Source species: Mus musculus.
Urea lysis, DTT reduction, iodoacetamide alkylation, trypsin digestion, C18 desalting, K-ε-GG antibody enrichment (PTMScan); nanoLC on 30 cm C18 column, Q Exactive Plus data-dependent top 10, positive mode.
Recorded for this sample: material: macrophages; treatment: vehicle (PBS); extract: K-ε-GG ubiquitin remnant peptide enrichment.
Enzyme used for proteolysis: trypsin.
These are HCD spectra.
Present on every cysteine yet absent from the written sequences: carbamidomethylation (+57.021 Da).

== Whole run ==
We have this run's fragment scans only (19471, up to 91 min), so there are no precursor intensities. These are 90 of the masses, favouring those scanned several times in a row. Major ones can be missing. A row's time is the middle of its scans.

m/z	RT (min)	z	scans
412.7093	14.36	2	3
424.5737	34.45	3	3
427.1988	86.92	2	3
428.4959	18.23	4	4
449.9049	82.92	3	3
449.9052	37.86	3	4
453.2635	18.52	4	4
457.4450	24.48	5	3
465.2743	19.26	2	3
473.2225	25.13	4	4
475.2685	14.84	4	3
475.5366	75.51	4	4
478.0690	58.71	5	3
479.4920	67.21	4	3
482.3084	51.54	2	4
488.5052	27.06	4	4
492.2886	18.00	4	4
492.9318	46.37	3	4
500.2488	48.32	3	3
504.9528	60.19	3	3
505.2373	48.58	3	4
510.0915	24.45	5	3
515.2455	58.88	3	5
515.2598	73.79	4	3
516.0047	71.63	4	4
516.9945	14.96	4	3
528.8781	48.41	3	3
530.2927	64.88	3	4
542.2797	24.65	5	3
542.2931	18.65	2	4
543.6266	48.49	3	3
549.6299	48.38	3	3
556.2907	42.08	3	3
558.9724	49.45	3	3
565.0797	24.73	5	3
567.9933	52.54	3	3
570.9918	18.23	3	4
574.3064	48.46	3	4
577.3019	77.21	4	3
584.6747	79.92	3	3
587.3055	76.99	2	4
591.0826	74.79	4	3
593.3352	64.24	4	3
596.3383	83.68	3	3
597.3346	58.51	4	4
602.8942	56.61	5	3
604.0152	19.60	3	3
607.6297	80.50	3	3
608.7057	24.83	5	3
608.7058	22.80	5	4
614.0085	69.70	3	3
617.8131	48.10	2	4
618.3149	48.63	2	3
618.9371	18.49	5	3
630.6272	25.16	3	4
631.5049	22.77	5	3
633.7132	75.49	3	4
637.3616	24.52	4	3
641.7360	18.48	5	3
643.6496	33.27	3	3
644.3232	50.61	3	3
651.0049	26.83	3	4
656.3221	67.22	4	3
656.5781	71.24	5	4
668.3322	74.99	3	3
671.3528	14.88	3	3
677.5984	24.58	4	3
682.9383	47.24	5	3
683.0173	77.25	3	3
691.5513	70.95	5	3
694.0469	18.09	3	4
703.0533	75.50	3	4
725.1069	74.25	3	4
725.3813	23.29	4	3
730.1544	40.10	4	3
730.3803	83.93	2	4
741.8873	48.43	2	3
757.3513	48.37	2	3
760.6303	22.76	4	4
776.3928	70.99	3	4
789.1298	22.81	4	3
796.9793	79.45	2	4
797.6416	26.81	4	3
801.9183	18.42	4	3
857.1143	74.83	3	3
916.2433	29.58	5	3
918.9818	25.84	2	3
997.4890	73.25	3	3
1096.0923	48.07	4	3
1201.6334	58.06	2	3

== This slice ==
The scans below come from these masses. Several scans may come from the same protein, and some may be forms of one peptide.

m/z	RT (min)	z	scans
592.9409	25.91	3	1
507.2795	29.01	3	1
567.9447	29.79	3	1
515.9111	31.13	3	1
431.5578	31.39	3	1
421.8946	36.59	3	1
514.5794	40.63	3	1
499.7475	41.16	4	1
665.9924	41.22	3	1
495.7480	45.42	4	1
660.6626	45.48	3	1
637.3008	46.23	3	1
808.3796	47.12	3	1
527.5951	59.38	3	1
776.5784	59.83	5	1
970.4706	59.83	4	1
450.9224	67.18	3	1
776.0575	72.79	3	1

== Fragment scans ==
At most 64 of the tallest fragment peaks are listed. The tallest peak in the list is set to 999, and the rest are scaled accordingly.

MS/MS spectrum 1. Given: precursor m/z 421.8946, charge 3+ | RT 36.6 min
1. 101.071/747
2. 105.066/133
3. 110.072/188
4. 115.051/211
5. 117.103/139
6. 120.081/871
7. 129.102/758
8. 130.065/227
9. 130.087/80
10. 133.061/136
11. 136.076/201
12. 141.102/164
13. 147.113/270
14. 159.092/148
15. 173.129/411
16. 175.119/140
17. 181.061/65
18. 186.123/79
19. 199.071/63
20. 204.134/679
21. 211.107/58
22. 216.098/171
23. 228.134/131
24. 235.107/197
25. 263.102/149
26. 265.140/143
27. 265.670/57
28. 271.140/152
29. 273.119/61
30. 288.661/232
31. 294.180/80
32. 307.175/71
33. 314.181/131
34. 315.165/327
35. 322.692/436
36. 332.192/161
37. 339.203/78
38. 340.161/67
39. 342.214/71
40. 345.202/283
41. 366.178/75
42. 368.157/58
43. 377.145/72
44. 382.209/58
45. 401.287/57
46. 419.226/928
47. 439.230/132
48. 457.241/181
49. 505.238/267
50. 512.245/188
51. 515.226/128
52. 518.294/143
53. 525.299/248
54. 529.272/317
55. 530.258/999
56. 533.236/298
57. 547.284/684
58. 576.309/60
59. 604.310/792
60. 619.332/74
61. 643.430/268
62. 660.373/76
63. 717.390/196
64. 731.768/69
ID: VK(gg)DFLQSQGK, 0.99
Protein: Aminopeptidase B (Rnpep, Q8VCT3)
Interpreted peaks:
1. 101.071/747 (imm. Q)
2. 105.066/133 (unassigned)
3. 110.072/188 (unassigned)
4. 115.051/211 (unassigned)
5. 117.103/139 (unassigned)
6. 120.081/871 (imm. F)
7. 129.102/758 (y1-H2O)
8. 130.065/227 (unassigned)
9. 130.087/80 (y1-NH3)
10. 133.061/136 (unassigned)
11. 136.076/201 (unassigned)
12. 141.102/164 (unassigned)
13. 147.113/270 (y1)
14. 159.092/148 (unassigned)
15. 173.129/411 (unassigned)
16. 175.119/140 (unassigned)
17. 181.061/65 (unassigned)
18. 186.123/79 (y2-H2O)
19. 199.071/63 (unassigned)
20. 204.134/679 (y2)
21. 211.107/58 (unassigned)
22. 216.098/171 (int(QS))
23. 228.134/131 (unassigned)
24. 235.107/197 (int(DF-CO))
25. 263.102/149 (int(DF))
26. 265.140/143 (y5-H2O^2+)
27. 265.670/57 (unassigned)
28. 271.140/152 (unassigned)
29. 273.119/61 (int(SQG))
30. 288.661/232 (unassigned)
31. 294.180/80 (unassigned)
32. 307.175/71 (unassigned)
33. 314.181/131 (y3-H2O)
34. 315.165/327 (y3-NH3)
35. 322.692/436 (unassigned)
36. 332.192/161 (y3)
37. 339.203/78 (unassigned)
38. 340.161/67 (unassigned)
39. 342.214/71 (b2)
40. 345.202/283 (unassigned)
41. 366.178/75 (unassigned)
42. 368.157/58 (unassigned)
43. 377.145/72 (unassigned)
44. 382.209/58 (unassigned)
45. 401.287/57 (unassigned)
46. 419.226/928 (y4)
47. 439.230/132 (b3-H2O)
48. 457.241/181 (b3)
49. 505.238/267 (int(K(gg)DF))
50. 512.245/188 (unassigned)
51. 515.226/128 (unassigned)
52. 518.294/143 (unassigned)
53. 525.299/248 (unassigned)
54. 529.272/317 (y5-H2O)
55. 530.258/999 (y5-NH3)
56. 533.236/298 (unassigned)
57. 547.284/684 (y5)
58. 576.309/60 (unassigned)
59. 604.310/792 (b4)
60. 619.332/74 (unassigned)
61. 643.430/268 (unassigned)
62. 660.373/76 (y6)
63. 717.390/196 (b5)
64. 731.768/69 (unassigned)

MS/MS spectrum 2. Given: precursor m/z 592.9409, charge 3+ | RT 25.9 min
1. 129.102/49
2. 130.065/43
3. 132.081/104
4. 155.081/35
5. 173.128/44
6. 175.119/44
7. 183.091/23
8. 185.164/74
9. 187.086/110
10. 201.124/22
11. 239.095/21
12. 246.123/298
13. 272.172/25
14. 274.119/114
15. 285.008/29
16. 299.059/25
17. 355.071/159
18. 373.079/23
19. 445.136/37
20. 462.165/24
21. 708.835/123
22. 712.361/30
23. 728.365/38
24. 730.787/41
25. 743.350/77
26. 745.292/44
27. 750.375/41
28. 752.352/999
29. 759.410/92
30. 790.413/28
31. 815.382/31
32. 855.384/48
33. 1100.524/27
ID: SWSCRPEDGSTK(gg)PR, 0.90
Protein: Schlafen family member 8 (Slfn8, B1ARD8)
Interpreted peaks:
1. 129.102/49 (unassigned)
2. 130.065/43 (unassigned)
3. 132.081/104 (unassigned)
4. 155.081/35 (unassigned)
5. 173.128/44 (unassigned)
6. 175.119/44 (y1)
7. 183.091/23 (unassigned)
8. 185.164/74 (unassigned)
9. 187.086/110 (unassigned)
10. 201.124/22 (unassigned)
11. 239.095/21 (unassigned)
12. 246.123/298 (a2)
13. 272.172/25 (y2)
14. 274.119/114 (b2)
15. 285.008/29 (unassigned)
16. 299.059/25 (unassigned)
17. 355.071/159 (unassigned)
18. 373.079/23 (unassigned)
19. 445.136/37 (unassigned)
20. 462.165/24 (unassigned)
21. 708.835/123 (y11^2+)
22. 712.361/30 (unassigned)
23. 728.365/38 (unassigned)
24. 730.787/41 (unassigned)
25. 743.350/77 (y12-H2O^2+)
26. 745.292/44 (unassigned)
27. 750.375/41 (unassigned)
28. 752.352/999 (y12^2+)
29. 759.410/92 (y6)
30. 790.413/28 (unassigned)
31. 815.382/31 (unassigned)
32. 855.384/48 (unassigned)
33. 1100.524/27 (y9)

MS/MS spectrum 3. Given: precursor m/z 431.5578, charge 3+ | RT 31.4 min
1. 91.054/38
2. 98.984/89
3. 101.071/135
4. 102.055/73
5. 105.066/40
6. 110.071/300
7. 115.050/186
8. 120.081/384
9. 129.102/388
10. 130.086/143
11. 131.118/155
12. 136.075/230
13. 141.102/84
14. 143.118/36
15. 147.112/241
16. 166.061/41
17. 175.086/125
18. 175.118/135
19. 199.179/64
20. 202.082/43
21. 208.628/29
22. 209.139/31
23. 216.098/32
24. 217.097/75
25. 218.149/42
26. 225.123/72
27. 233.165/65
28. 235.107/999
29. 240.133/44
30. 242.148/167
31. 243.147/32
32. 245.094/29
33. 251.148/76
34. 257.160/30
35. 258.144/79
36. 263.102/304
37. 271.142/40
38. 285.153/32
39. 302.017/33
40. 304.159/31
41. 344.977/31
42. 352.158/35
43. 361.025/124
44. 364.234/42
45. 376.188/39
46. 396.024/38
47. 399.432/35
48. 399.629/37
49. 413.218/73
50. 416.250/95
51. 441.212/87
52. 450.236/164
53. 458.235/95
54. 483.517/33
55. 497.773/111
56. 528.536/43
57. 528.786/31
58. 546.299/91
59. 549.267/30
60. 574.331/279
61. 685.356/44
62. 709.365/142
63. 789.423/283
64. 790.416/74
ID: DFLQSQGK(gg)QK, 0.85
Protein: Aminopeptidase B (Rnpep, Q8VCT3)
Interpreted peaks:
1. 91.054/38 (unassigned)
2. 98.984/89 (unassigned)
3. 101.071/135 (imm. Q)
4. 102.055/73 (unassigned)
5. 105.066/40 (unassigned)
6. 110.071/300 (unassigned)
7. 115.050/186 (unassigned)
8. 120.081/384 (imm. F)
9. 129.102/388 (y1-H2O)
10. 130.086/143 (y1-NH3)
11. 131.118/155 (unassigned)
12. 136.075/230 (unassigned)
13. 141.102/84 (unassigned)
14. 143.118/36 (unassigned)
15. 147.112/241 (y1)
16. 166.061/41 (unassigned)
17. 175.086/125 (unassigned)
18. 175.118/135 (unassigned)
19. 199.179/64 (unassigned)
20. 202.082/43 (unassigned)
21. 208.628/29 (unassigned)
22. 209.139/31 (unassigned)
23. 216.098/32 (int(QS))
24. 217.097/75 (unassigned)
25. 218.149/42 (unassigned)
26. 225.123/72 (unassigned)
27. 233.165/65 (unassigned)
28. 235.107/999 (a2)
29. 240.133/44 (unassigned)
30. 242.148/167 (int(LQ))
31. 243.147/32 (unassigned)
32. 245.094/29 (b2-H2O)
33. 251.148/76 (unassigned)
34. 257.160/30 (y2-H2O)
35. 258.144/79 (y2-NH3)
36. 263.102/304 (b2)
37. 271.142/40 (unassigned)
38. 285.153/32 (unassigned)
39. 302.017/33 (unassigned)
40. 304.159/31 (unassigned)
41. 344.977/31 (unassigned)
42. 352.158/35 (unassigned)
43. 361.025/124 (unassigned)
44. 364.234/42 (unassigned)
45. 376.188/39 (b3)
46. 396.024/38 (unassigned)
47. 399.432/35 (unassigned)
48. 399.629/37 (unassigned)
49. 413.218/73 (unassigned)
50. 416.250/95 (unassigned)
51. 441.212/87 (unassigned)
52. 450.236/164 (y7-H2O^2+)
53. 458.235/95 (unassigned)
54. 483.517/33 (unassigned)
55. 497.773/111 (unassigned)
56. 528.536/43 (unassigned)
57. 528.786/31 (unassigned)
58. 546.299/91 (unassigned)
59. 549.267/30 (unassigned)
60. 574.331/279 (y4)
61. 685.356/44 (y5-NH3)
62. 709.365/142 (unassigned)
63. 789.423/283 (y6)
64. 790.416/74 (unassigned)

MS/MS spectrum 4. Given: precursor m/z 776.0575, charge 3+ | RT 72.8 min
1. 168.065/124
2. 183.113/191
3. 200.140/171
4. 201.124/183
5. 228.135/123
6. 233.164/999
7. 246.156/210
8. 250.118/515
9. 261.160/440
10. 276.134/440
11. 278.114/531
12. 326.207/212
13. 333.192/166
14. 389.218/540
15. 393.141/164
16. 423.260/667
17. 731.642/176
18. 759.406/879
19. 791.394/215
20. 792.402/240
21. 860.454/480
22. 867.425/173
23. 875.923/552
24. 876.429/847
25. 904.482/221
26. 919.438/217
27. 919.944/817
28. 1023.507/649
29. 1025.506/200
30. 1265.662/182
ID: LFQVSPDCLK(gg)YTPESLWK with an M+1 precursor, 0.99
Protein: Schlafen family member 8 (Slfn8, B1ARD8)
Interpreted peaks:
1. 168.065/124 (unassigned)
2. 183.113/191 (int(SL-H2O))
3. 200.140/171 (int(QV-CO))
4. 201.124/183 (int(SL))
5. 228.135/123 (int(QV))
6. 233.164/999 (a2)
7. 246.156/210 (unassigned)
8. 250.118/515 (unassigned)
9. 261.160/440 (b2)
10. 276.134/440 (int(FQ))
11. 278.114/531 (unassigned)
12. 326.207/212 (unassigned)
13. 333.192/166 (y2)
14. 389.218/540 (b3)
15. 393.141/164 (unassigned)
16. 423.260/667 (unassigned)
17. 731.642/176 (unassigned)
18. 759.406/879 (y6)
19. 791.394/215 (unassigned)
20. 792.402/240 (unassigned)
21. 860.454/480 (y7)
22. 867.425/173 (y13-NH3^2+)
23. 875.923/552 (y13^2+)
24. 876.429/847 (y13^2+ isotope)
25. 904.482/221 (unassigned)
26. 919.438/217 (y14^2+)
27. 919.944/817 (y14^2+ isotope)
28. 1023.507/649 (y8)
29. 1025.506/200 (unassigned)
30. 1265.662/182 (y9)

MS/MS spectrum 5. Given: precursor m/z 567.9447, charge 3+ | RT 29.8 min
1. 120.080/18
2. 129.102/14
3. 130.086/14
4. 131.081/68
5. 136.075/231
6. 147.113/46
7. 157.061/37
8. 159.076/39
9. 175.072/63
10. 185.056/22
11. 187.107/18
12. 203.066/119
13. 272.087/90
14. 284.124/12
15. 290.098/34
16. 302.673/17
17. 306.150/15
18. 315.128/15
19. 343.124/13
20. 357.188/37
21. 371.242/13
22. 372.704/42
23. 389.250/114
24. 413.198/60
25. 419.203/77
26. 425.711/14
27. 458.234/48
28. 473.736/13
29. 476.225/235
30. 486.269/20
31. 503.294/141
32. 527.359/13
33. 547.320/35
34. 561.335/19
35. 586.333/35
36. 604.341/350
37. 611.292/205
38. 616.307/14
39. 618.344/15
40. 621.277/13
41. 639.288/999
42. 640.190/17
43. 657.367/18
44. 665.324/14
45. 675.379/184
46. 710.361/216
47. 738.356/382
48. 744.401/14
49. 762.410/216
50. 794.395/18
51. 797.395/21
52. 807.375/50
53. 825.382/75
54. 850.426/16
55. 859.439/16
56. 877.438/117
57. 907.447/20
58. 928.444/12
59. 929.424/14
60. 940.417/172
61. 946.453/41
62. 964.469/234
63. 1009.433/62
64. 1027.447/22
ID: RFDGYVSDSATNK(gg)K, 0.99
Protein: Long-chain fatty acid transport protein 1 (Slc27a1, Q60714)
Interpreted peaks:
1. 120.080/18 (imm. F)
2. 129.102/14 (y1-H2O)
3. 130.086/14 (y1-NH3)
4. 131.081/68 (int(SA-CO))
5. 136.075/231 (imm. Y)
6. 147.113/46 (y1)
7. 157.061/37 (unassigned)
8. 159.076/39 (int(SA))
9. 175.072/63 (int(SD-CO))
10. 185.056/22 (int(SD-H2O))
11. 187.107/18 (int(VS))
12. 203.066/119 (int(SD))
13. 272.087/90 (int(SDS-H2O))
14. 284.124/12 (unassigned)
15. 290.098/34 (int(SDS))
16. 302.673/17 (y4^2+)
17. 306.150/15 (unassigned)
18. 315.128/15 (unassigned)
19. 343.124/13 (unassigned)
20. 357.188/37 (int(NK(gg)))
21. 371.242/13 (y2-H2O)
22. 372.704/42 (y6-H2O^2+)
23. 389.250/114 (y2)
24. 413.198/60 (b7^2+)
25. 419.203/77 (b3)
26. 425.711/14 (unassigned)
27. 458.234/48 (int(TNK(gg)))
28. 473.736/13 (y8-H2O^2+)
29. 476.225/235 (b4)
30. 486.269/20 (y3-NH3)
31. 503.294/141 (y3)
32. 527.359/13 (unassigned)
33. 547.320/35 (unassigned)
34. 561.335/19 (unassigned)
35. 586.333/35 (y4-H2O)
36. 604.341/350 (y4)
37. 611.292/205 (a5)
38. 616.307/14 (unassigned)
39. 618.344/15 (unassigned)
40. 621.277/13 (b5-H2O)
41. 639.288/999 (b5)
42. 640.190/17 (unassigned)
43. 657.367/18 (y5-H2O)
44. 665.324/14 (unassigned)
45. 675.379/184 (y5)
46. 710.361/216 (a6)
47. 738.356/382 (b6)
48. 744.401/14 (y6-H2O)
49. 762.410/216 (y6)
50. 794.395/18 (unassigned)
51. 797.395/21 (a7)
52. 807.375/50 (b7-H2O)
53. 825.382/75 (b7)
54. 850.426/16 (unassigned)
55. 859.439/16 (unassigned)
56. 877.438/117 (y7)
57. 907.447/20 (unassigned)
58. 928.444/12 (unassigned)
59. 929.424/14 (unassigned)
60. 940.417/172 (b8)
61. 946.453/41 (y8-H2O)
62. 964.469/234 (y8)
63. 1009.433/62 (b9-H2O)
64. 1027.447/22 (b9)

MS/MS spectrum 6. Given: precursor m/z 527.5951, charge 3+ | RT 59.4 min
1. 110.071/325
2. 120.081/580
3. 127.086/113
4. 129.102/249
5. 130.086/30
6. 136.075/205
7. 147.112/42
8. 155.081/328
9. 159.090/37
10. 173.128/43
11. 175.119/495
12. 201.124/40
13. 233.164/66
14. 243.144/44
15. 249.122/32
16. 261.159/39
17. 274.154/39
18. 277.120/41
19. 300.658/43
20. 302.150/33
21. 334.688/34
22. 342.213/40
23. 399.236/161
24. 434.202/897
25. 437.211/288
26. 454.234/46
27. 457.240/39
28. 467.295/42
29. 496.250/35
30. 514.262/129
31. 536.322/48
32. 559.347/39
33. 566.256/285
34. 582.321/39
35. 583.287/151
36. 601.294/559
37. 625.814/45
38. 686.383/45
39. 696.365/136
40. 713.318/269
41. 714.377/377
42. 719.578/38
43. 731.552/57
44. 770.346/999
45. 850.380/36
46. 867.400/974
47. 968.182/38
ID: K(gg)GVDSIPGFEFDR, 0.99
Protein: Aminopeptidase B (Rnpep, Q8VCT3)
Interpreted peaks:
1. 110.071/325 (unassigned)
2. 120.081/580 (imm. F)
3. 127.086/113 (int(PG-CO))
4. 129.102/249 (unassigned)
5. 130.086/30 (unassigned)
6. 136.075/205 (unassigned)
7. 147.112/42 (unassigned)
8. 155.081/328 (int(PG))
9. 159.090/37 (unassigned)
10. 173.128/43 (int(SI-CO))
11. 175.119/495 (y1)
12. 201.124/40 (int(SI))
13. 233.164/66 (unassigned)
14. 243.144/44 (unassigned)
15. 249.122/32 (b4-NH3^2+)
16. 261.159/39 (unassigned)
17. 274.154/39 (unassigned)
18. 277.120/41 (int(FE))
19. 300.658/43 (unassigned)
20. 302.150/33 (int(PGF))
21. 334.688/34 (unassigned)
22. 342.213/40 (unassigned)
23. 399.236/161 (b3)
24. 434.202/897 (y7^2+)
25. 437.211/288 (y3)
26. 454.234/46 (unassigned)
27. 457.240/39 (unassigned)
28. 467.295/42 (unassigned)
29. 496.250/35 (b4-H2O)
30. 514.262/129 (b4)
31. 536.322/48 (unassigned)
32. 559.347/39 (unassigned)
33. 566.256/285 (y4)
34. 582.321/39 (unassigned)
35. 583.287/151 (b5-H2O)
36. 601.294/559 (b5)
37. 625.814/45 (unassigned)
38. 686.383/45 (a6)
39. 696.365/136 (b6-H2O)
40. 713.318/269 (y5)
41. 714.377/377 (b6)
42. 719.578/38 (unassigned)
43. 731.552/57 (unassigned)
44. 770.346/999 (y6)
45. 850.380/36 (y7-NH3)
46. 867.400/974 (y7)
47. 968.182/38 (unassigned)

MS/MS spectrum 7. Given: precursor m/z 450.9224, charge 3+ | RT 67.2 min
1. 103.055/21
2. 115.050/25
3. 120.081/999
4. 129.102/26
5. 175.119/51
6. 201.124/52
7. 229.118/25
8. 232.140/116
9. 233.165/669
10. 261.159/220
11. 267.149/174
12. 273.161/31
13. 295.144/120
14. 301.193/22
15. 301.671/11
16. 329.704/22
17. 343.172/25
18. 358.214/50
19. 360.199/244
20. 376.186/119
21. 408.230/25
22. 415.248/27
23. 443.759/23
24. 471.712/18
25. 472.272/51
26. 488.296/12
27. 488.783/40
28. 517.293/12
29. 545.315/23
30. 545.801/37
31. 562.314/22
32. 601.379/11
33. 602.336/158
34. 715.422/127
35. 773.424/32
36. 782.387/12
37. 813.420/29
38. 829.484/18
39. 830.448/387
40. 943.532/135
ID: LFFLDLK(gg)QGR, 0.99
Protein: Long-chain fatty acid transport protein 1 (Slc27a1, Q60714)
Interpreted peaks:
1. 103.055/21 (unassigned)
2. 115.050/25 (unassigned)
3. 120.081/999 (imm. F)
4. 129.102/26 (unassigned)
5. 175.119/51 (y1)
6. 201.124/52 (int(LD-CO))
7. 229.118/25 (int(LD))
8. 232.140/116 (y2)
9. 233.165/669 (a2)
10. 261.159/220 (b2)
11. 267.149/174 (int(FF-CO))
12. 273.161/31 (unassigned)
13. 295.144/120 (int(FF))
14. 301.193/22 (unassigned)
15. 301.671/11 (y4^2+)
16. 329.704/22 (unassigned)
17. 343.172/25 (y3-NH3)
18. 358.214/50 (y5^2+)
19. 360.199/244 (y3)
20. 376.186/119 (int(FLD))
21. 408.230/25 (b3)
22. 415.248/27 (unassigned)
23. 443.759/23 (unassigned)
24. 471.712/18 (unassigned)
25. 472.272/51 (y7^2+)
26. 488.296/12 (unassigned)
27. 488.783/40 (unassigned)
28. 517.293/12 (unassigned)
29. 545.315/23 (unassigned)
30. 545.801/37 (y8^2+)
31. 562.314/22 (unassigned)
32. 601.379/11 (unassigned)
33. 602.336/158 (y4)
34. 715.422/127 (y5)
35. 773.424/32 (unassigned)
36. 782.387/12 (unassigned)
37. 813.420/29 (y6-NH3)
38. 829.484/18 (unassigned)
39. 830.448/387 (y6)
40. 943.532/135 (y7)

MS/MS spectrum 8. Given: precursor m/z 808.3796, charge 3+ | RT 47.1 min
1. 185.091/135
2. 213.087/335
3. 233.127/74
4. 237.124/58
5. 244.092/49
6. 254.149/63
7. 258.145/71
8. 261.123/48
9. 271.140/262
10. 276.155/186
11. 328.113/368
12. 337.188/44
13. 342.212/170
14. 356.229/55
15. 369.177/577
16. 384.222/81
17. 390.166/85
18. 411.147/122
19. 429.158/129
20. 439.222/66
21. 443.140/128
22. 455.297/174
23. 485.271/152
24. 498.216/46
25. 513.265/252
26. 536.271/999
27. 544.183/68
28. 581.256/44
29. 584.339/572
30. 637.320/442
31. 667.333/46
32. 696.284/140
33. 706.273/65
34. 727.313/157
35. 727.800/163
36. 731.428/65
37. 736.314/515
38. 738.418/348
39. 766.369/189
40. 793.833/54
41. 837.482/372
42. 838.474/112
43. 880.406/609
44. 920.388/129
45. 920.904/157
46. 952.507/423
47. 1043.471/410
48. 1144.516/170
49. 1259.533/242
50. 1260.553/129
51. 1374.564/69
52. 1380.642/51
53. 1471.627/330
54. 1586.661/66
ID: VK(gg)IEPGVDPDDTYNETPYEK, 0.99
Protein: Aminopeptidase B (Rnpep, Q8VCT3)
Interpreted peaks:
1. 185.091/135 (int(DP-CO))
2. 213.087/335 (int(DP))
3. 233.127/74 (int(PY-CO))
4. 237.124/58 (unassigned)
5. 244.092/49 (int(NE))
6. 254.149/63 (int(PGV))
7. 258.145/71 (y2-H2O)
8. 261.123/48 (int(PY))
9. 271.140/262 (unassigned)
10. 276.155/186 (y2)
11. 328.113/368 (int(DPD))
12. 337.188/44 (unassigned)
13. 342.212/170 (b2)
14. 356.229/55 (int(K(gg)I))
15. 369.177/577 (int(PGVD))
16. 384.222/81 (unassigned)
17. 390.166/85 (int(PYE))
18. 411.147/122 (unassigned)
19. 429.158/129 (int(PDDT))
20. 439.222/66 (y3)
21. 443.140/128 (int(DPDD))
22. 455.297/174 (b3)
23. 485.271/152 (int(K(gg)IE))
24. 498.216/46 (unassigned)
25. 513.265/252 (unassigned)
26. 536.271/999 (y4)
27. 544.183/68 (unassigned)
28. 581.256/44 (int(PGVDPD))
29. 584.339/572 (b4)
30. 637.320/442 (y5)
31. 667.333/46 (unassigned)
32. 696.284/140 (unassigned)
33. 706.273/65 (unassigned)
34. 727.313/157 (y12-H2O^2+)
35. 727.800/163 (y12-NH3^2+)
36. 731.428/65 (unassigned)
37. 736.314/515 (y12^2+)
38. 738.418/348 (b6)
39. 766.369/189 (y6)
40. 793.833/54 (y13^2+)
41. 837.482/372 (b7)
42. 838.474/112 (unassigned)
43. 880.406/609 (y7)
44. 920.388/129 (y16^2+)
45. 920.904/157 (unassigned)
46. 952.507/423 (b8)
47. 1043.471/410 (y8)
48. 1144.516/170 (y9)
49. 1259.533/242 (y10)
50. 1260.553/129 (unassigned)
51. 1374.564/69 (y11)
52. 1380.642/51 (b12)
53. 1471.627/330 (y12)
54. 1586.661/66 (y13)

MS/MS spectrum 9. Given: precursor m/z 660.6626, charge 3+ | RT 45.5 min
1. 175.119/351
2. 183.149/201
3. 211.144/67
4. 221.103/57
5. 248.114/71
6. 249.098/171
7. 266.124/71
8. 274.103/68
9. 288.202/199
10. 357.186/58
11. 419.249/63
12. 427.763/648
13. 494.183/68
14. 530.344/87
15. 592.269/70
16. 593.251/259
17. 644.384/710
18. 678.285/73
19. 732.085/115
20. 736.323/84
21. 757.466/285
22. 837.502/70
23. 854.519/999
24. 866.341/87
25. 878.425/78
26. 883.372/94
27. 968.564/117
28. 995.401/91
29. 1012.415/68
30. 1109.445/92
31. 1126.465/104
ID: QHMNVSGEENPLNK(gg)LR, 0.99
Protein: Aminopeptidase B (Rnpep, Q8VCT3)
Interpreted peaks:
1. 175.119/351 (y1)
2. 183.149/201 (int(PL-CO))
3. 211.144/67 (int(PL))
4. 221.103/57 (unassigned)
5. 248.114/71 (b2-H2O)
6. 249.098/171 (b2-NH3)
7. 266.124/71 (b2)
8. 274.103/68 (int(SGE))
9. 288.202/199 (y2)
10. 357.186/58 (int(NK(gg)))
11. 419.249/63 (y6-NH3^2+)
12. 427.763/648 (y6^2+)
13. 494.183/68 (b4-NH3)
14. 530.344/87 (y3)
15. 592.269/70 (b5-H2O)
16. 593.251/259 (b5-NH3)
17. 644.384/710 (y4)
18. 678.285/73 (unassigned)
19. 732.085/115 (unassigned)
20. 736.323/84 (b7-H2O)
21. 757.466/285 (y5)
22. 837.502/70 (unassigned)
23. 854.519/999 (y6)
24. 866.341/87 (b8-NH3)
25. 878.425/78 (unassigned)
26. 883.372/94 (b8)
27. 968.564/117 (y7)
28. 995.401/91 (unassigned)
29. 1012.415/68 (b9)
30. 1109.445/92 (unassigned)
31. 1126.465/104 (b10)

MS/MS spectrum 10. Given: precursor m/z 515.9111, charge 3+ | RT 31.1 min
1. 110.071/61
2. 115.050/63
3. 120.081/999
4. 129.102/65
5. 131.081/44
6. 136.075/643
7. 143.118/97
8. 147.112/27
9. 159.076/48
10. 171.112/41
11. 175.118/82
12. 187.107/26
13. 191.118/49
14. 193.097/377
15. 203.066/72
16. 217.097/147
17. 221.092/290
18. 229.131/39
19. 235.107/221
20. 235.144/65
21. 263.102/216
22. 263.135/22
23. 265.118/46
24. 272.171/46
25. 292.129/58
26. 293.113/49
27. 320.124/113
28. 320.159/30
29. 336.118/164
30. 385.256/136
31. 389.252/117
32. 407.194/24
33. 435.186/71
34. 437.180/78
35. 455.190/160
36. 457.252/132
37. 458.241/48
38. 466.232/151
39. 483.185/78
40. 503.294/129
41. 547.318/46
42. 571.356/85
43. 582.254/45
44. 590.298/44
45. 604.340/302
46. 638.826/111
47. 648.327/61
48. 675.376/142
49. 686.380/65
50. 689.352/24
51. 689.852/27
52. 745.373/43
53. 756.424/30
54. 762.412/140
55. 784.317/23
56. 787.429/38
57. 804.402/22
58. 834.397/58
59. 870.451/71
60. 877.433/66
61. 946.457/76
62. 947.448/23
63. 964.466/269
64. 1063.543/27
Compared with scan 5, this peptide measures about 156.10 Da lighter. Shared peaks include scan 5's y1, y2, y3, y4, y5, y6, y7 and y8. Moved by the same mass: scan 5's b3 to 263.102 (b2 here), b4 to 320.124 (b3 here), b5 to 483.185 (b4 here), b6 to 582.254 (b5 here), b8 to 784.317 (b7 here).
ID: FDGYVSDSATNK(gg)K, 0.99
Protein: Long-chain fatty acid transport protein 1 (Slc27a1, Q60714)
Interpreted peaks:
1. 110.071/61 (unassigned)
2. 115.050/63 (unassigned)
3. 120.081/999 (imm. F)
4. 129.102/65 (y1-H2O)
5. 131.081/44 (int(SA-CO))
6. 136.075/643 (imm. Y)
7. 143.118/97 (unassigned)
8. 147.112/27 (y1)
9. 159.076/48 (int(SA))
10. 171.112/41 (unassigned)
11. 175.118/82 (unassigned)
12. 187.107/26 (int(VS))
13. 191.118/49 (unassigned)
14. 193.097/377 (int(GY-CO))
15. 203.066/72 (int(SD))
16. 217.097/147 (unassigned)
17. 221.092/290 (int(GY))
18. 229.131/39 (unassigned)
19. 235.107/221 (a2)
20. 235.144/65 (unassigned)
21. 263.102/216 (b2)
22. 263.135/22 (unassigned)
23. 265.118/46 (unassigned)
24. 272.171/46 (unassigned)
25. 292.129/58 (a3)
26. 293.113/49 (unassigned)
27. 320.124/113 (b3)
28. 320.159/30 (int(GYV))
29. 336.118/164 (int(DGY))
30. 385.256/136 (unassigned)
31. 389.252/117 (y2)
32. 407.194/24 (int(GYVS))
33. 435.186/71 (int(DGYV))
34. 437.180/78 (unassigned)
35. 455.190/160 (a4)
36. 457.252/132 (unassigned)
37. 458.241/48 (unassigned)
38. 466.232/151 (unassigned)
39. 483.185/78 (b4)
40. 503.294/129 (y3)
41. 547.318/46 (unassigned)
42. 571.356/85 (unassigned)
43. 582.254/45 (b5)
44. 590.298/44 (unassigned)
45. 604.340/302 (y4)
46. 638.826/111 (unassigned)
47. 648.327/61 (unassigned)
48. 675.376/142 (y5)
49. 686.380/65 (unassigned)
50. 689.352/24 (unassigned)
51. 689.852/27 (unassigned)
52. 745.373/43 (unassigned)
53. 756.424/30 (unassigned)
54. 762.412/140 (y6)
55. 784.317/23 (b7)
56. 787.429/38 (unassigned)
57. 804.402/22 (unassigned)
58. 834.397/58 (unassigned)
59. 870.451/71 (unassigned)
60. 877.433/66 (y7)
61. 946.457/76 (y8-H2O)
62. 947.448/23 (y8-NH3)
63. 964.466/269 (y8)
64. 1063.543/27 (y9)

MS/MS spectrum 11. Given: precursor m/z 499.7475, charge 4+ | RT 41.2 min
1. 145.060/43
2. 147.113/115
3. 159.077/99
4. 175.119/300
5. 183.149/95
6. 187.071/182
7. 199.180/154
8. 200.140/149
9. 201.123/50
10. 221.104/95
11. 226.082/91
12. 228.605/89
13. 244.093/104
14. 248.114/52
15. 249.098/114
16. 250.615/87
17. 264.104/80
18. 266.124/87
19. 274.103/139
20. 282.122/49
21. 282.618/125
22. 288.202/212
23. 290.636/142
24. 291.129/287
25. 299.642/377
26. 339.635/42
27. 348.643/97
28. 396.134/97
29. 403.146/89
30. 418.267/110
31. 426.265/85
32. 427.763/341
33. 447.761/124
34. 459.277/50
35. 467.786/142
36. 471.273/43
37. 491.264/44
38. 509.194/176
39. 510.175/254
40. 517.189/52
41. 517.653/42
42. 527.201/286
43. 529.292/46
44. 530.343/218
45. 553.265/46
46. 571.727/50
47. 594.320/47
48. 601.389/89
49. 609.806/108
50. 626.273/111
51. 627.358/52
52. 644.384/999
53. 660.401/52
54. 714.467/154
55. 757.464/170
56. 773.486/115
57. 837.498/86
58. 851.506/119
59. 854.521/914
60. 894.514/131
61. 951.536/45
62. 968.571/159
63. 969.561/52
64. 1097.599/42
Compared with scan 9, the neutral mass is about 15.99 Da heavier. Shared peaks include scan 9's y1, y2, y3, y4, y5, y6, y6^2+ and y7.
ID: QHM(ox)NVSGEENPLNK(gg)LR, 0.99
Protein: Aminopeptidase B (Rnpep, Q8VCT3)
Interpreted peaks:
1. 145.060/43 (int(SG))
2. 147.113/115 (unassigned)
3. 159.077/99 (int(GE-CO))
4. 175.119/300 (y1)
5. 183.149/95 (unassigned)
6. 187.071/182 (int(GE))
7. 199.180/154 (unassigned)
8. 200.140/149 (unassigned)
9. 201.123/50 (unassigned)
10. 221.104/95 (unassigned)
11. 226.082/91 (int(EN-H2O))
12. 228.605/89 (unassigned)
13. 244.093/104 (int(EN))
14. 248.114/52 (b2-H2O)
15. 249.098/114 (b2-NH3)
16. 250.615/87 (unassigned)
17. 264.104/80 (b4^2+)
18. 266.124/87 (b2)
19. 274.103/139 (int(SGE))
20. 282.122/49 (unassigned)
21. 282.618/125 (unassigned)
22. 288.202/212 (y2)
23. 290.636/142 (unassigned)
24. 291.129/287 (unassigned)
25. 299.642/377 (unassigned)
26. 339.635/42 (unassigned)
27. 348.643/97 (b6-NH3^2+)
28. 396.134/97 (b3-NH3)
29. 403.146/89 (int(SGEE))
30. 418.267/110 (unassigned)
31. 426.265/85 (unassigned)
32. 427.763/341 (y6^2+)
33. 447.761/124 (unassigned)
34. 459.277/50 (unassigned)
35. 467.786/142 (unassigned)
36. 471.273/43 (unassigned)
37. 491.264/44 (unassigned)
38. 509.194/176 (b4-H2O)
39. 510.175/254 (b4-NH3)
40. 517.189/52 (unassigned)
41. 517.653/42 (unassigned)
42. 527.201/286 (b4)
43. 529.292/46 (unassigned)
44. 530.343/218 (y3)
45. 553.265/46 (unassigned)
46. 571.727/50 (b10^2+)
47. 594.320/47 (unassigned)
48. 601.389/89 (unassigned)
49. 609.806/108 (unassigned)
50. 626.273/111 (b5)
51. 627.358/52 (y4-NH3)
52. 644.384/999 (y4)
53. 660.401/52 (unassigned)
54. 714.467/154 (unassigned)
55. 757.464/170 (y5)
56. 773.486/115 (unassigned)
57. 837.498/86 (y6-NH3)
58. 851.506/119 (unassigned)
59. 854.521/914 (y6)
60. 894.514/131 (unassigned)
61. 951.536/45 (y7-NH3)
62. 968.571/159 (y7)
63. 969.561/52 (unassigned)
64. 1097.599/42 (y8)

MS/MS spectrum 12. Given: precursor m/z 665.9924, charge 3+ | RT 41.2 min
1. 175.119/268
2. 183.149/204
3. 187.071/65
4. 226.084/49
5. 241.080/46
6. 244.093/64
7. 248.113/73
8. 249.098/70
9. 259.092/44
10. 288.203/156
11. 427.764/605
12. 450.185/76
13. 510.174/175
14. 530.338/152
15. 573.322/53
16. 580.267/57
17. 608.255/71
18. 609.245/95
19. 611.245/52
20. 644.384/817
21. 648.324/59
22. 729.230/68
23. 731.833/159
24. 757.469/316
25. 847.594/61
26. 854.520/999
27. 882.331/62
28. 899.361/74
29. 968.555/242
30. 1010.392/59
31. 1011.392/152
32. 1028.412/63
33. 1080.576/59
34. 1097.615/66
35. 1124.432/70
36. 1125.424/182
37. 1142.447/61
Same neutral mass as scan 11, in a different charge state and at about the same time. Recurring here: that scan's y2, y3, y4, y5, y6, y6^2+, y7 and y8.
ID: QHM(ox)NVSGEENPLNK(gg)LR, 0.99
Protein: Aminopeptidase B (Rnpep, Q8VCT3)
Interpreted peaks:
1. 175.119/268 (y1)
2. 183.149/204 (unassigned)
3. 187.071/65 (int(GE))
4. 226.084/49 (unassigned)
5. 241.080/46 (int(EE-H2O))
6. 244.093/64 (int(EN))
7. 248.113/73 (b2-H2O)
8. 249.098/70 (b2-NH3)
9. 259.092/44 (int(EE))
10. 288.203/156 (y2)
11. 427.764/605 (y6^2+)
12. 450.185/76 (b8^2+)
13. 510.174/175 (b4-NH3)
14. 530.338/152 (y3)
15. 573.322/53 (unassigned)
16. 580.267/57 (unassigned)
17. 608.255/71 (b5-H2O)
18. 609.245/95 (b5-NH3)
19. 611.245/52 (b11-H2O^2+)
20. 644.384/817 (y4)
21. 648.324/59 (unassigned)
22. 729.230/68 (unassigned)
23. 731.833/159 (unassigned)
24. 757.469/316 (y5)
25. 847.594/61 (unassigned)
26. 854.520/999 (y6)
27. 882.331/62 (b8-NH3)
28. 899.361/74 (b8)
29. 968.555/242 (y7)
30. 1010.392/59 (b9-H2O)
31. 1011.392/152 (b9-NH3)
32. 1028.412/63 (b9)
33. 1080.576/59 (y8-NH3)
34. 1097.615/66 (y8)
35. 1124.432/70 (b10-H2O)
36. 1125.424/182 (b10-NH3)
37. 1142.447/61 (b10)

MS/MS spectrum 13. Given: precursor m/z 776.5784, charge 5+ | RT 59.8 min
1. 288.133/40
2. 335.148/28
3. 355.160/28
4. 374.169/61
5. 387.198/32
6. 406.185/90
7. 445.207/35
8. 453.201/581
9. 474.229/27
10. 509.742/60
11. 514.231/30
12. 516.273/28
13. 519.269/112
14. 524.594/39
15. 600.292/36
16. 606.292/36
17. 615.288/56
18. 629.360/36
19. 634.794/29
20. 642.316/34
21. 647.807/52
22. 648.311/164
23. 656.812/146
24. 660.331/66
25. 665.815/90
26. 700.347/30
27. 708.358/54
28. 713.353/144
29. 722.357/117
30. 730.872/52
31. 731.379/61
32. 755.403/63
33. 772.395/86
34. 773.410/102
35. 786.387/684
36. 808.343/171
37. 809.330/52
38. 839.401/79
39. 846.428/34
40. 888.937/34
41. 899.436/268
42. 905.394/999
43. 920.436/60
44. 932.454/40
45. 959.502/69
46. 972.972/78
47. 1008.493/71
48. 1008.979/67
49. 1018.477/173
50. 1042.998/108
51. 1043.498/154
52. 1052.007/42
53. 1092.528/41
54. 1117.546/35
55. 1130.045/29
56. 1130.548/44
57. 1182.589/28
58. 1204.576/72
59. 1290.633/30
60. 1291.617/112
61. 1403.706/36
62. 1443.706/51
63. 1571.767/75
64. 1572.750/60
ID: DVFHNHGIHATTIQPEFASVGSK(gg)SSVLPCELACR, 0.99
Protein: Proton-coupled zinc antiporter SLC30A1 (Slc30a1, Q60738)
Interpreted peaks:
1. 288.133/40 (unassigned)
2. 335.148/28 (y2)
3. 355.160/28 (int(QPE))
4. 374.169/61 (int(PEF))
5. 387.198/32 (int(GSK(gg)))
6. 406.185/90 (y3)
7. 445.207/35 (int(PEFA))
8. 453.201/581 (y7^2+)
9. 474.229/27 (int(GSK(gg)S))
10. 509.742/60 (y8^2+)
11. 514.231/30 (unassigned)
12. 516.273/28 (int(K(gg)SSV))
13. 519.269/112 (y4)
14. 524.594/39 (b14^3+)
15. 600.292/36 (unassigned)
16. 606.292/36 (b11-H2O^2+)
17. 615.288/56 (b11^2+)
18. 629.360/36 (unassigned)
19. 634.794/29 (unassigned)
20. 642.316/34 (unassigned)
21. 647.807/52 (unassigned)
22. 648.311/164 (y5)
23. 656.812/146 (b12-H2O^2+)
24. 660.331/66 (unassigned)
25. 665.815/90 (b12^2+)
26. 700.347/30 (unassigned)
27. 708.358/54 (unassigned)
28. 713.353/144 (b13-H2O^2+)
29. 722.357/117 (b13^2+)
30. 730.872/52 (unassigned)
31. 731.379/61 (unassigned)
32. 755.403/63 (unassigned)
33. 772.395/86 (unassigned)
34. 773.410/102 (unassigned)
35. 786.387/684 (b14^2+)
36. 808.343/171 (y6)
37. 809.330/52 (unassigned)
38. 839.401/79 (y14^2+)
39. 846.428/34 (unassigned)
40. 888.937/34 (y15^2+)
41. 899.436/268 (b16^2+)
42. 905.394/999 (y7)
43. 920.436/60 (b8)
44. 932.454/40 (y16^2+)
45. 959.502/69 (unassigned)
46. 972.972/78 (b17^2+)
47. 1008.493/71 (b18^2+)
48. 1008.979/67 (unassigned)
49. 1018.477/173 (y8)
50. 1042.998/108 (b19-H2O^2+)
51. 1043.498/154 (b19-NH3^2+)
52. 1052.007/42 (b19^2+)
53. 1092.528/41 (b20-H2O^2+)
54. 1117.546/35 (y9)
55. 1130.045/29 (b21^2+)
56. 1130.548/44 (b21^2+ isotope)
57. 1182.589/28 (unassigned)
58. 1204.576/72 (y10)
59. 1290.633/30 (unassigned)
60. 1291.617/112 (y11)
61. 1403.706/36 (unassigned)
62. 1443.706/51 (b13)
63. 1571.767/75 (b14)
64. 1572.750/60 (unassigned)

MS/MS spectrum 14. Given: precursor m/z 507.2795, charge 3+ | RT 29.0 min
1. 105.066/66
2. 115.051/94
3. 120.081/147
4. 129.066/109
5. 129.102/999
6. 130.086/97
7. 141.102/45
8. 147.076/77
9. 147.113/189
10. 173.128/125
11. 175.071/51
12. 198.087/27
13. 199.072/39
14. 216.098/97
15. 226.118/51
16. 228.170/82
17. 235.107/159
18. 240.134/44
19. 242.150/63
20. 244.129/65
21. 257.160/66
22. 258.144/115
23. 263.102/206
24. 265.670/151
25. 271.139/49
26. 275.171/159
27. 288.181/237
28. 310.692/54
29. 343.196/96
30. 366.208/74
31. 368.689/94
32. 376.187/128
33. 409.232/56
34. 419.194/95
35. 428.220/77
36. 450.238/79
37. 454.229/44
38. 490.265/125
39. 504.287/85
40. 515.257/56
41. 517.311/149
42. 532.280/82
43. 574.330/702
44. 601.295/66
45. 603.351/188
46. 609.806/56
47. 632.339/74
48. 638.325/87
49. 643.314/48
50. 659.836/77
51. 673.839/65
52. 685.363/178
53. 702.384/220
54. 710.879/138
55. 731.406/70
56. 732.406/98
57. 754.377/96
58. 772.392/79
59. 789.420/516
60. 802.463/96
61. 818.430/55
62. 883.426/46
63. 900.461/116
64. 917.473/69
Compared with scan 3, the neutral mass is about 227.17 Da heavier. Shared peaks include scan 3's y1, y4 and y6. Shifted by that mass: scan 3's b2 to 490.265 (b4 here), b3 to 603.351 (b5 here).
ID: VKDFLQSQGK(gg)QK, 0.99
Protein: Aminopeptidase B (Rnpep, Q8VCT3)
Interpreted peaks:
1. 105.066/66 (unassigned)
2. 115.051/94 (unassigned)
3. 120.081/147 (imm. F)
4. 129.066/109 (unassigned)
5. 129.102/999 (y1-H2O)
6. 130.086/97 (y1-NH3)
7. 141.102/45 (unassigned)
8. 147.076/77 (unassigned)
9. 147.113/189 (y1)
10. 173.128/125 (unassigned)
11. 175.071/51 (unassigned)
12. 198.087/27 (int(QS-H2O))
13. 199.072/39 (unassigned)
14. 216.098/97 (int(QS))
15. 226.118/51 (unassigned)
16. 228.170/82 (b2)
17. 235.107/159 (int(DF-CO))
18. 240.134/44 (unassigned)
19. 242.150/63 (int(LQ))
20. 244.129/65 (int(KD))
21. 257.160/66 (y2-H2O)
22. 258.144/115 (y2-NH3)
23. 263.102/206 (int(DF))
24. 265.670/151 (unassigned)
25. 271.139/49 (unassigned)
26. 275.171/159 (y2)
27. 288.181/237 (unassigned)
28. 310.692/54 (unassigned)
29. 343.196/96 (b3)
30. 366.208/74 (b6^2+)
31. 368.689/94 (unassigned)
32. 376.187/128 (int(DFL))
33. 409.232/56 (unassigned)
34. 419.194/95 (unassigned)
35. 428.220/77 (unassigned)
36. 450.238/79 (y7-H2O^2+)
37. 454.229/44 (unassigned)
38. 490.265/125 (b4)
39. 504.287/85 (unassigned)
40. 515.257/56 (int(SQGK(gg)))
41. 517.311/149 (y3)
42. 532.280/82 (unassigned)
43. 574.330/702 (y4)
44. 601.295/66 (unassigned)
45. 603.351/188 (b5)
46. 609.806/56 (unassigned)
47. 632.339/74 (unassigned)
48. 638.325/87 (y10-NH3^2+)
49. 643.314/48 (unassigned)
50. 659.836/77 (unassigned)
51. 673.839/65 (unassigned)
52. 685.363/178 (y5-NH3)
53. 702.384/220 (y5)
54. 710.879/138 (y11^2+)
55. 731.406/70 (b6)
56. 732.406/98 (unassigned)
57. 754.377/96 (unassigned)
58. 772.392/79 (y6-NH3)
59. 789.420/516 (y6)
60. 802.463/96 (unassigned)
61. 818.430/55 (b7)
62. 883.426/46 (unassigned)
63. 900.461/116 (y7-NH3)
64. 917.473/69 (y7)

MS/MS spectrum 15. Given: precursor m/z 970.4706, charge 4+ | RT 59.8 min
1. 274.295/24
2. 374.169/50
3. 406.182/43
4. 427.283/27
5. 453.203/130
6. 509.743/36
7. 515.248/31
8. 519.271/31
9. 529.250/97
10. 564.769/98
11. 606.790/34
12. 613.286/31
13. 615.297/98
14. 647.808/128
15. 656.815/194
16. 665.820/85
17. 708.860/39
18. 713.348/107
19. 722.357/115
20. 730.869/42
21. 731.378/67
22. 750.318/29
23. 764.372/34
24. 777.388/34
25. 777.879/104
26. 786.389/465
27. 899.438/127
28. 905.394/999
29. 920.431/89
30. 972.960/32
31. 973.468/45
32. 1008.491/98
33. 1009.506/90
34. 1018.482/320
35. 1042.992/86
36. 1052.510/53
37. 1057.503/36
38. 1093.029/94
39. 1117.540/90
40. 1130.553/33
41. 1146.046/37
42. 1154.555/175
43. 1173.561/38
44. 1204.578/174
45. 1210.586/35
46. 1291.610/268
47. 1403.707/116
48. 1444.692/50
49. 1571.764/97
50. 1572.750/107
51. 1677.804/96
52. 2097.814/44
The same neutral mass as scan 13, at another charge and at about the same time. Recurring here: that scan's y4, y7, y7^2+, y8, y8^2+, y9, y10 and y11.
ID: DVFHNHGIHATTIQPEFASVGSK(gg)SSVLPCELACR, 0.99
Protein: Proton-coupled zinc antiporter SLC30A1 (Slc30a1, Q60738)
Interpreted peaks:
1. 274.295/24 (unassigned)
2. 374.169/50 (int(PEF))
3. 406.182/43 (y3)
4. 427.283/27 (unassigned)
5. 453.203/130 (y7^2+)
6. 509.743/36 (y8^2+)
7. 515.248/31 (unassigned)
8. 519.271/31 (y4)
9. 529.250/97 (b9^2+)
10. 564.769/98 (b10^2+)
11. 606.790/34 (b11-NH3^2+)
12. 613.286/31 (unassigned)
13. 615.297/98 (b11^2+)
14. 647.808/128 (unassigned)
15. 656.815/194 (b12-H2O^2+)
16. 665.820/85 (b12^2+)
17. 708.860/39 (unassigned)
18. 713.348/107 (b13-H2O^2+)
19. 722.357/115 (b13^2+)
20. 730.869/42 (unassigned)
21. 731.378/67 (unassigned)
22. 750.318/29 (b6)
23. 764.372/34 (unassigned)
24. 777.388/34 (b14-H2O^2+)
25. 777.879/104 (b14-NH3^2+)
26. 786.389/465 (b14^2+)
27. 899.438/127 (b16^2+)
28. 905.394/999 (y7)
29. 920.431/89 (b8)
30. 972.960/32 (b17^2+)
31. 973.468/45 (b17^2+ isotope)
32. 1008.491/98 (b18^2+)
33. 1009.506/90 (unassigned)
34. 1018.482/320 (y8)
35. 1042.992/86 (b19-H2O^2+)
36. 1052.510/53 (unassigned)
37. 1057.503/36 (b9)
38. 1093.029/94 (b20-NH3^2+)
39. 1117.540/90 (y9)
40. 1130.553/33 (unassigned)
41. 1146.046/37 (y20-NH3^2+)
42. 1154.555/175 (y20^2+)
43. 1173.561/38 (b22^2+)
44. 1204.578/174 (y10)
45. 1210.586/35 (unassigned)
46. 1291.610/268 (y11)
47. 1403.707/116 (unassigned)
48. 1444.692/50 (unassigned)
49. 1571.764/97 (b14)
50. 1572.750/107 (unassigned)
51. 1677.804/96 (y14)
52. 2097.814/44 (unassigned)

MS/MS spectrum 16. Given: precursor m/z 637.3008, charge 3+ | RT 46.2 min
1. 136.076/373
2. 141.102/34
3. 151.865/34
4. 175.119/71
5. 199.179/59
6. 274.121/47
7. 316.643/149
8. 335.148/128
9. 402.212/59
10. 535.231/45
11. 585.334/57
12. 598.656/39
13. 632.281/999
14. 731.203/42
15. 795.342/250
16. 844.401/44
ID: GTICK(gg)DLNVYPAECR, 0.90
Protein: DNA-directed RNA polymerase I subunit RPA2 (Polr1b, P70700)
Interpreted peaks:
1. 136.076/373 (imm. Y)
2. 141.102/34 (unassigned)
3. 151.865/34 (unassigned)
4. 175.119/71 (y1)
5. 199.179/59 (unassigned)
6. 274.121/47 (int(IC))
7. 316.643/149 (y5^2+)
8. 335.148/128 (y2)
9. 402.212/59 (unassigned)
10. 535.231/45 (y4)
11. 585.334/57 (unassigned)
12. 598.656/39 (unassigned)
13. 632.281/999 (y5)
14. 731.203/42 (unassigned)
15. 795.342/250 (y6)
16. 844.401/44 (unassigned)

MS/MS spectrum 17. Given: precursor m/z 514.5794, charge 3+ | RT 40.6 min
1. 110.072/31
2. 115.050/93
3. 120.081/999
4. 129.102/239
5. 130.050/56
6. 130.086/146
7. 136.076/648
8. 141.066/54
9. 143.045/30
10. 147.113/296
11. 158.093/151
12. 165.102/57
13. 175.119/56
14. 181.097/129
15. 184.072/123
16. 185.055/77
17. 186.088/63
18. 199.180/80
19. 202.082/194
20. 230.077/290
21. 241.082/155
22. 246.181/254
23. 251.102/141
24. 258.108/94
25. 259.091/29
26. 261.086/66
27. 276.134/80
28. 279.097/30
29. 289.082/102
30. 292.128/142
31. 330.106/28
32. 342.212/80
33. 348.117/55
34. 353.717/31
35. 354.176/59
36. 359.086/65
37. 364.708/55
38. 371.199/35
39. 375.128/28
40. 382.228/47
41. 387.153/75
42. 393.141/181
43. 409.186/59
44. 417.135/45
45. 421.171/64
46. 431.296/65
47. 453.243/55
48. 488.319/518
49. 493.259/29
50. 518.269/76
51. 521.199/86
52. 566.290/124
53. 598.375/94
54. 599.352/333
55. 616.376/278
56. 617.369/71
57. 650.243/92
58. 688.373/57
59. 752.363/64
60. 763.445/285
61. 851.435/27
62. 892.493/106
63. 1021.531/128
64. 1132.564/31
ID: NDYQEEFQK(gg)VK, 0.99
Protein: Aminopeptidase B (Rnpep, Q8VCT3)
Interpreted peaks:
1. 110.072/31 (unassigned)
2. 115.050/93 (unassigned)
3. 120.081/999 (imm. F)
4. 129.102/239 (y1-H2O)
5. 130.050/56 (unassigned)
6. 130.086/146 (y1-NH3)
7. 136.076/648 (imm. Y)
8. 141.066/54 (unassigned)
9. 143.045/30 (unassigned)
10. 147.113/296 (y1)
11. 158.093/151 (unassigned)
12. 165.102/57 (unassigned)
13. 175.119/56 (unassigned)
14. 181.097/129 (unassigned)
15. 184.072/123 (unassigned)
16. 185.055/77 (unassigned)
17. 186.088/63 (unassigned)
18. 199.180/80 (unassigned)
19. 202.082/194 (a2)
20. 230.077/290 (b2)
21. 241.082/155 (int(EE-H2O))
22. 246.181/254 (y2)
23. 251.102/141 (int(DY-CO))
24. 258.108/94 (int(QE))
25. 259.091/29 (int(EE))
26. 261.086/66 (unassigned)
27. 276.134/80 (int(FQ))
28. 279.097/30 (int(DY))
29. 289.082/102 (unassigned)
30. 292.128/142 (int(YQ))
31. 330.106/28 (unassigned)
32. 342.212/80 (int(K(gg)V))
33. 348.117/55 (unassigned)
34. 353.717/31 (unassigned)
35. 354.176/59 (unassigned)
36. 359.086/65 (unassigned)
37. 364.708/55 (unassigned)
38. 371.199/35 (unassigned)
39. 375.128/28 (b3-H2O)
40. 382.228/47 (y5^2+)
41. 387.153/75 (int(QEE))
42. 393.141/181 (b3)
43. 409.186/59 (unassigned)
44. 417.135/45 (unassigned)
45. 421.171/64 (int(YQE))
46. 431.296/65 (unassigned)
47. 453.243/55 (unassigned)
48. 488.319/518 (y3)
49. 493.259/29 (unassigned)
50. 518.269/76 (int(FQK(gg)))
51. 521.199/86 (b4)
52. 566.290/124 (y8-H2O^2+)
53. 598.375/94 (unassigned)
54. 599.352/333 (y4-NH3)
55. 616.376/278 (y4)
56. 617.369/71 (unassigned)
57. 650.243/92 (b5)
58. 688.373/57 (unassigned)
59. 752.363/64 (unassigned)
60. 763.445/285 (y5)
61. 851.435/27 (unassigned)
62. 892.493/106 (y6)
63. 1021.531/128 (y7)
64. 1132.564/31 (y8-NH3)

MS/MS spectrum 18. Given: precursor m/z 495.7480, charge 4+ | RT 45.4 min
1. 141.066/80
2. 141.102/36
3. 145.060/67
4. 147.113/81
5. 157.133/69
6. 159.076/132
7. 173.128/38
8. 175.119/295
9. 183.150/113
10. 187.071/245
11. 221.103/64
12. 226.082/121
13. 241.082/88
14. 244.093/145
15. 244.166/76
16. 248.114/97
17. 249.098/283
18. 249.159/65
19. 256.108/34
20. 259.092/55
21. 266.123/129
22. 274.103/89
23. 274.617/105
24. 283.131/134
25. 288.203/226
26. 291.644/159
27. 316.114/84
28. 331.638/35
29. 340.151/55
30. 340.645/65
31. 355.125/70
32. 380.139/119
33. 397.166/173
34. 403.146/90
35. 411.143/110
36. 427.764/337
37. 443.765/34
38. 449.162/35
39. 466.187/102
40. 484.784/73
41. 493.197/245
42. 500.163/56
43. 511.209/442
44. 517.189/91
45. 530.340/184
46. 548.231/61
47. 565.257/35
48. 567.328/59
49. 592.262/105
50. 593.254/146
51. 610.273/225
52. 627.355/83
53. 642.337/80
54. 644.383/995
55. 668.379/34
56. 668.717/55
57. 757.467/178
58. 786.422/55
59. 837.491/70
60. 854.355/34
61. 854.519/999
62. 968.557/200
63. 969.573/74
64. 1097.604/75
Same neutral mass as scan 9, in a different charge state and at about the same time. The peaks in common include scan 9's y1, y2, y3, y4, y5, y6, y6^2+ and y7.
ID: QHMNVSGEENPLNK(gg)LR, 0.99
Protein: Aminopeptidase B (Rnpep, Q8VCT3)
Interpreted peaks:
1. 141.066/80 (unassigned)
2. 141.102/36 (unassigned)
3. 145.060/67 (int(SG))
4. 147.113/81 (unassigned)
5. 157.133/69 (unassigned)
6. 159.076/132 (int(GE-CO))
7. 173.128/38 (unassigned)
8. 175.119/295 (y1)
9. 183.150/113 (unassigned)
10. 187.071/245 (int(GE))
11. 221.103/64 (unassigned)
12. 226.082/121 (int(EN-H2O))
13. 241.082/88 (int(EE-H2O))
14. 244.093/145 (int(EN))
15. 244.166/76 (unassigned)
16. 248.114/97 (b2-H2O)
17. 249.098/283 (b2-NH3)
18. 249.159/65 (unassigned)
19. 256.108/34 (b4^2+)
20. 259.092/55 (int(EE))
21. 266.123/129 (b2)
22. 274.103/89 (int(SGE))
23. 274.617/105 (unassigned)
24. 283.131/134 (unassigned)
25. 288.203/226 (y2)
26. 291.644/159 (unassigned)
27. 316.114/84 (int(GEE))
28. 331.638/35 (unassigned)
29. 340.151/55 (b6-H2O^2+)
30. 340.645/65 (b6-NH3^2+)
31. 355.125/70 (unassigned)
32. 380.139/119 (b3-NH3)
33. 397.166/173 (b3)
34. 403.146/90 (int(SGEE))
35. 411.143/110 (unassigned)
36. 427.764/337 (y6^2+)
37. 443.765/34 (unassigned)
38. 449.162/35 (unassigned)
39. 466.187/102 (unassigned)
40. 484.784/73 (y7^2+)
41. 493.197/245 (b4-H2O)
42. 500.163/56 (unassigned)
43. 511.209/442 (b4)
44. 517.189/91 (unassigned)
45. 530.340/184 (y3)
46. 548.231/61 (unassigned)
47. 565.257/35 (unassigned)
48. 567.328/59 (int(PLNK(gg)))
49. 592.262/105 (b5-H2O)
50. 593.254/146 (b5-NH3)
51. 610.273/225 (b5)
52. 627.355/83 (y4-NH3)
53. 642.337/80 (y10^2+)
54. 644.383/995 (y4)
55. 668.379/34 (unassigned)
56. 668.717/55 (unassigned)
57. 757.467/178 (y5)
58. 786.422/55 (unassigned)
59. 837.491/70 (y6-NH3)
60. 854.355/34 (unassigned)
61. 854.519/999 (y6)
62. 968.557/200 (y7)
63. 969.573/74 (unassigned)
64. 1097.604/75 (y8)

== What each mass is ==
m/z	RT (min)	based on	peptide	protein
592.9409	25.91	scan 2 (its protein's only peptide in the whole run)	SWSCRPEDGSTK(gg)PR	Slfn8 (rests on one peptide)
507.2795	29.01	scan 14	VKDFLQSQGK(gg)QK	Rnpep
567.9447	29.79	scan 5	RFDGYVSDSATNK(gg)K	Slc27a1
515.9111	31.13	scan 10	FDGYVSDSATNK(gg)K	Slc27a1
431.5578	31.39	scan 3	DFLQSQGK(gg)QK	Rnpep
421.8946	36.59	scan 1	VK(gg)DFLQSQGK	Rnpep
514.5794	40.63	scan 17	NDYQEEFQK(gg)VK	Rnpep
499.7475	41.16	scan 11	QHM(ox)NVSGEENPLNK(gg)LR	Rnpep
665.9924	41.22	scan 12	QHM(ox)NVSGEENPLNK(gg)LR	Rnpep
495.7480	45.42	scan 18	QHMNVSGEENPLNK(gg)LR	Rnpep
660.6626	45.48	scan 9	QHMNVSGEENPLNK(gg)LR	Rnpep
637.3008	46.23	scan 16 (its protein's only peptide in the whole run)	GTICK(gg)DLNVYPAECR	Polr1b (rests on one peptide)
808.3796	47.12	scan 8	VK(gg)IEPGVDPDDTYNETPYEK	Rnpep
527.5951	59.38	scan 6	K(gg)GVDSIPGFEFDR	Rnpep
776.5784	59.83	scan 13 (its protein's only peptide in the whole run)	DVFHNHGIHATTIQPEFASVGSK(gg)SSVLPCELACR	Slc30a1 (rests on one peptide)
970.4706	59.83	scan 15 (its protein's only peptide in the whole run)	DVFHNHGIHATTIQPEFASVGSK(gg)SSVLPCELACR	Slc30a1 (rests on one peptide)
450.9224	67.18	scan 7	LFFLDLK(gg)QGR	Slc27a1
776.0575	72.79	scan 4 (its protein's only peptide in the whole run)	LFQVSPDCLK(gg)YTPESLWK with an M+1 precursor	Slfn8 (rests on one peptide)

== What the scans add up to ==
- Scans 1, 3, 6, 8, 9, 11, 12, 14, 17 and 18: 7 peptides of Aminopeptidase B (Rnpep, Q8VCT3). These scans cover residues 381-416, 469-481 and 582-602 of its 650 residues.
- Scans 2 and 4: 2 peptides of Schlafen family member 8 (Slfn8, B1ARD8). These scans cover residues 110-123 and 397-414 of its 910 residues.
- Scans 5, 7 and 10: 3 peptides of Long-chain fatty acid transport protein 1 (Slc27a1, Q60714). These scans cover residues 462-475 and 618-627 of its 646 residues.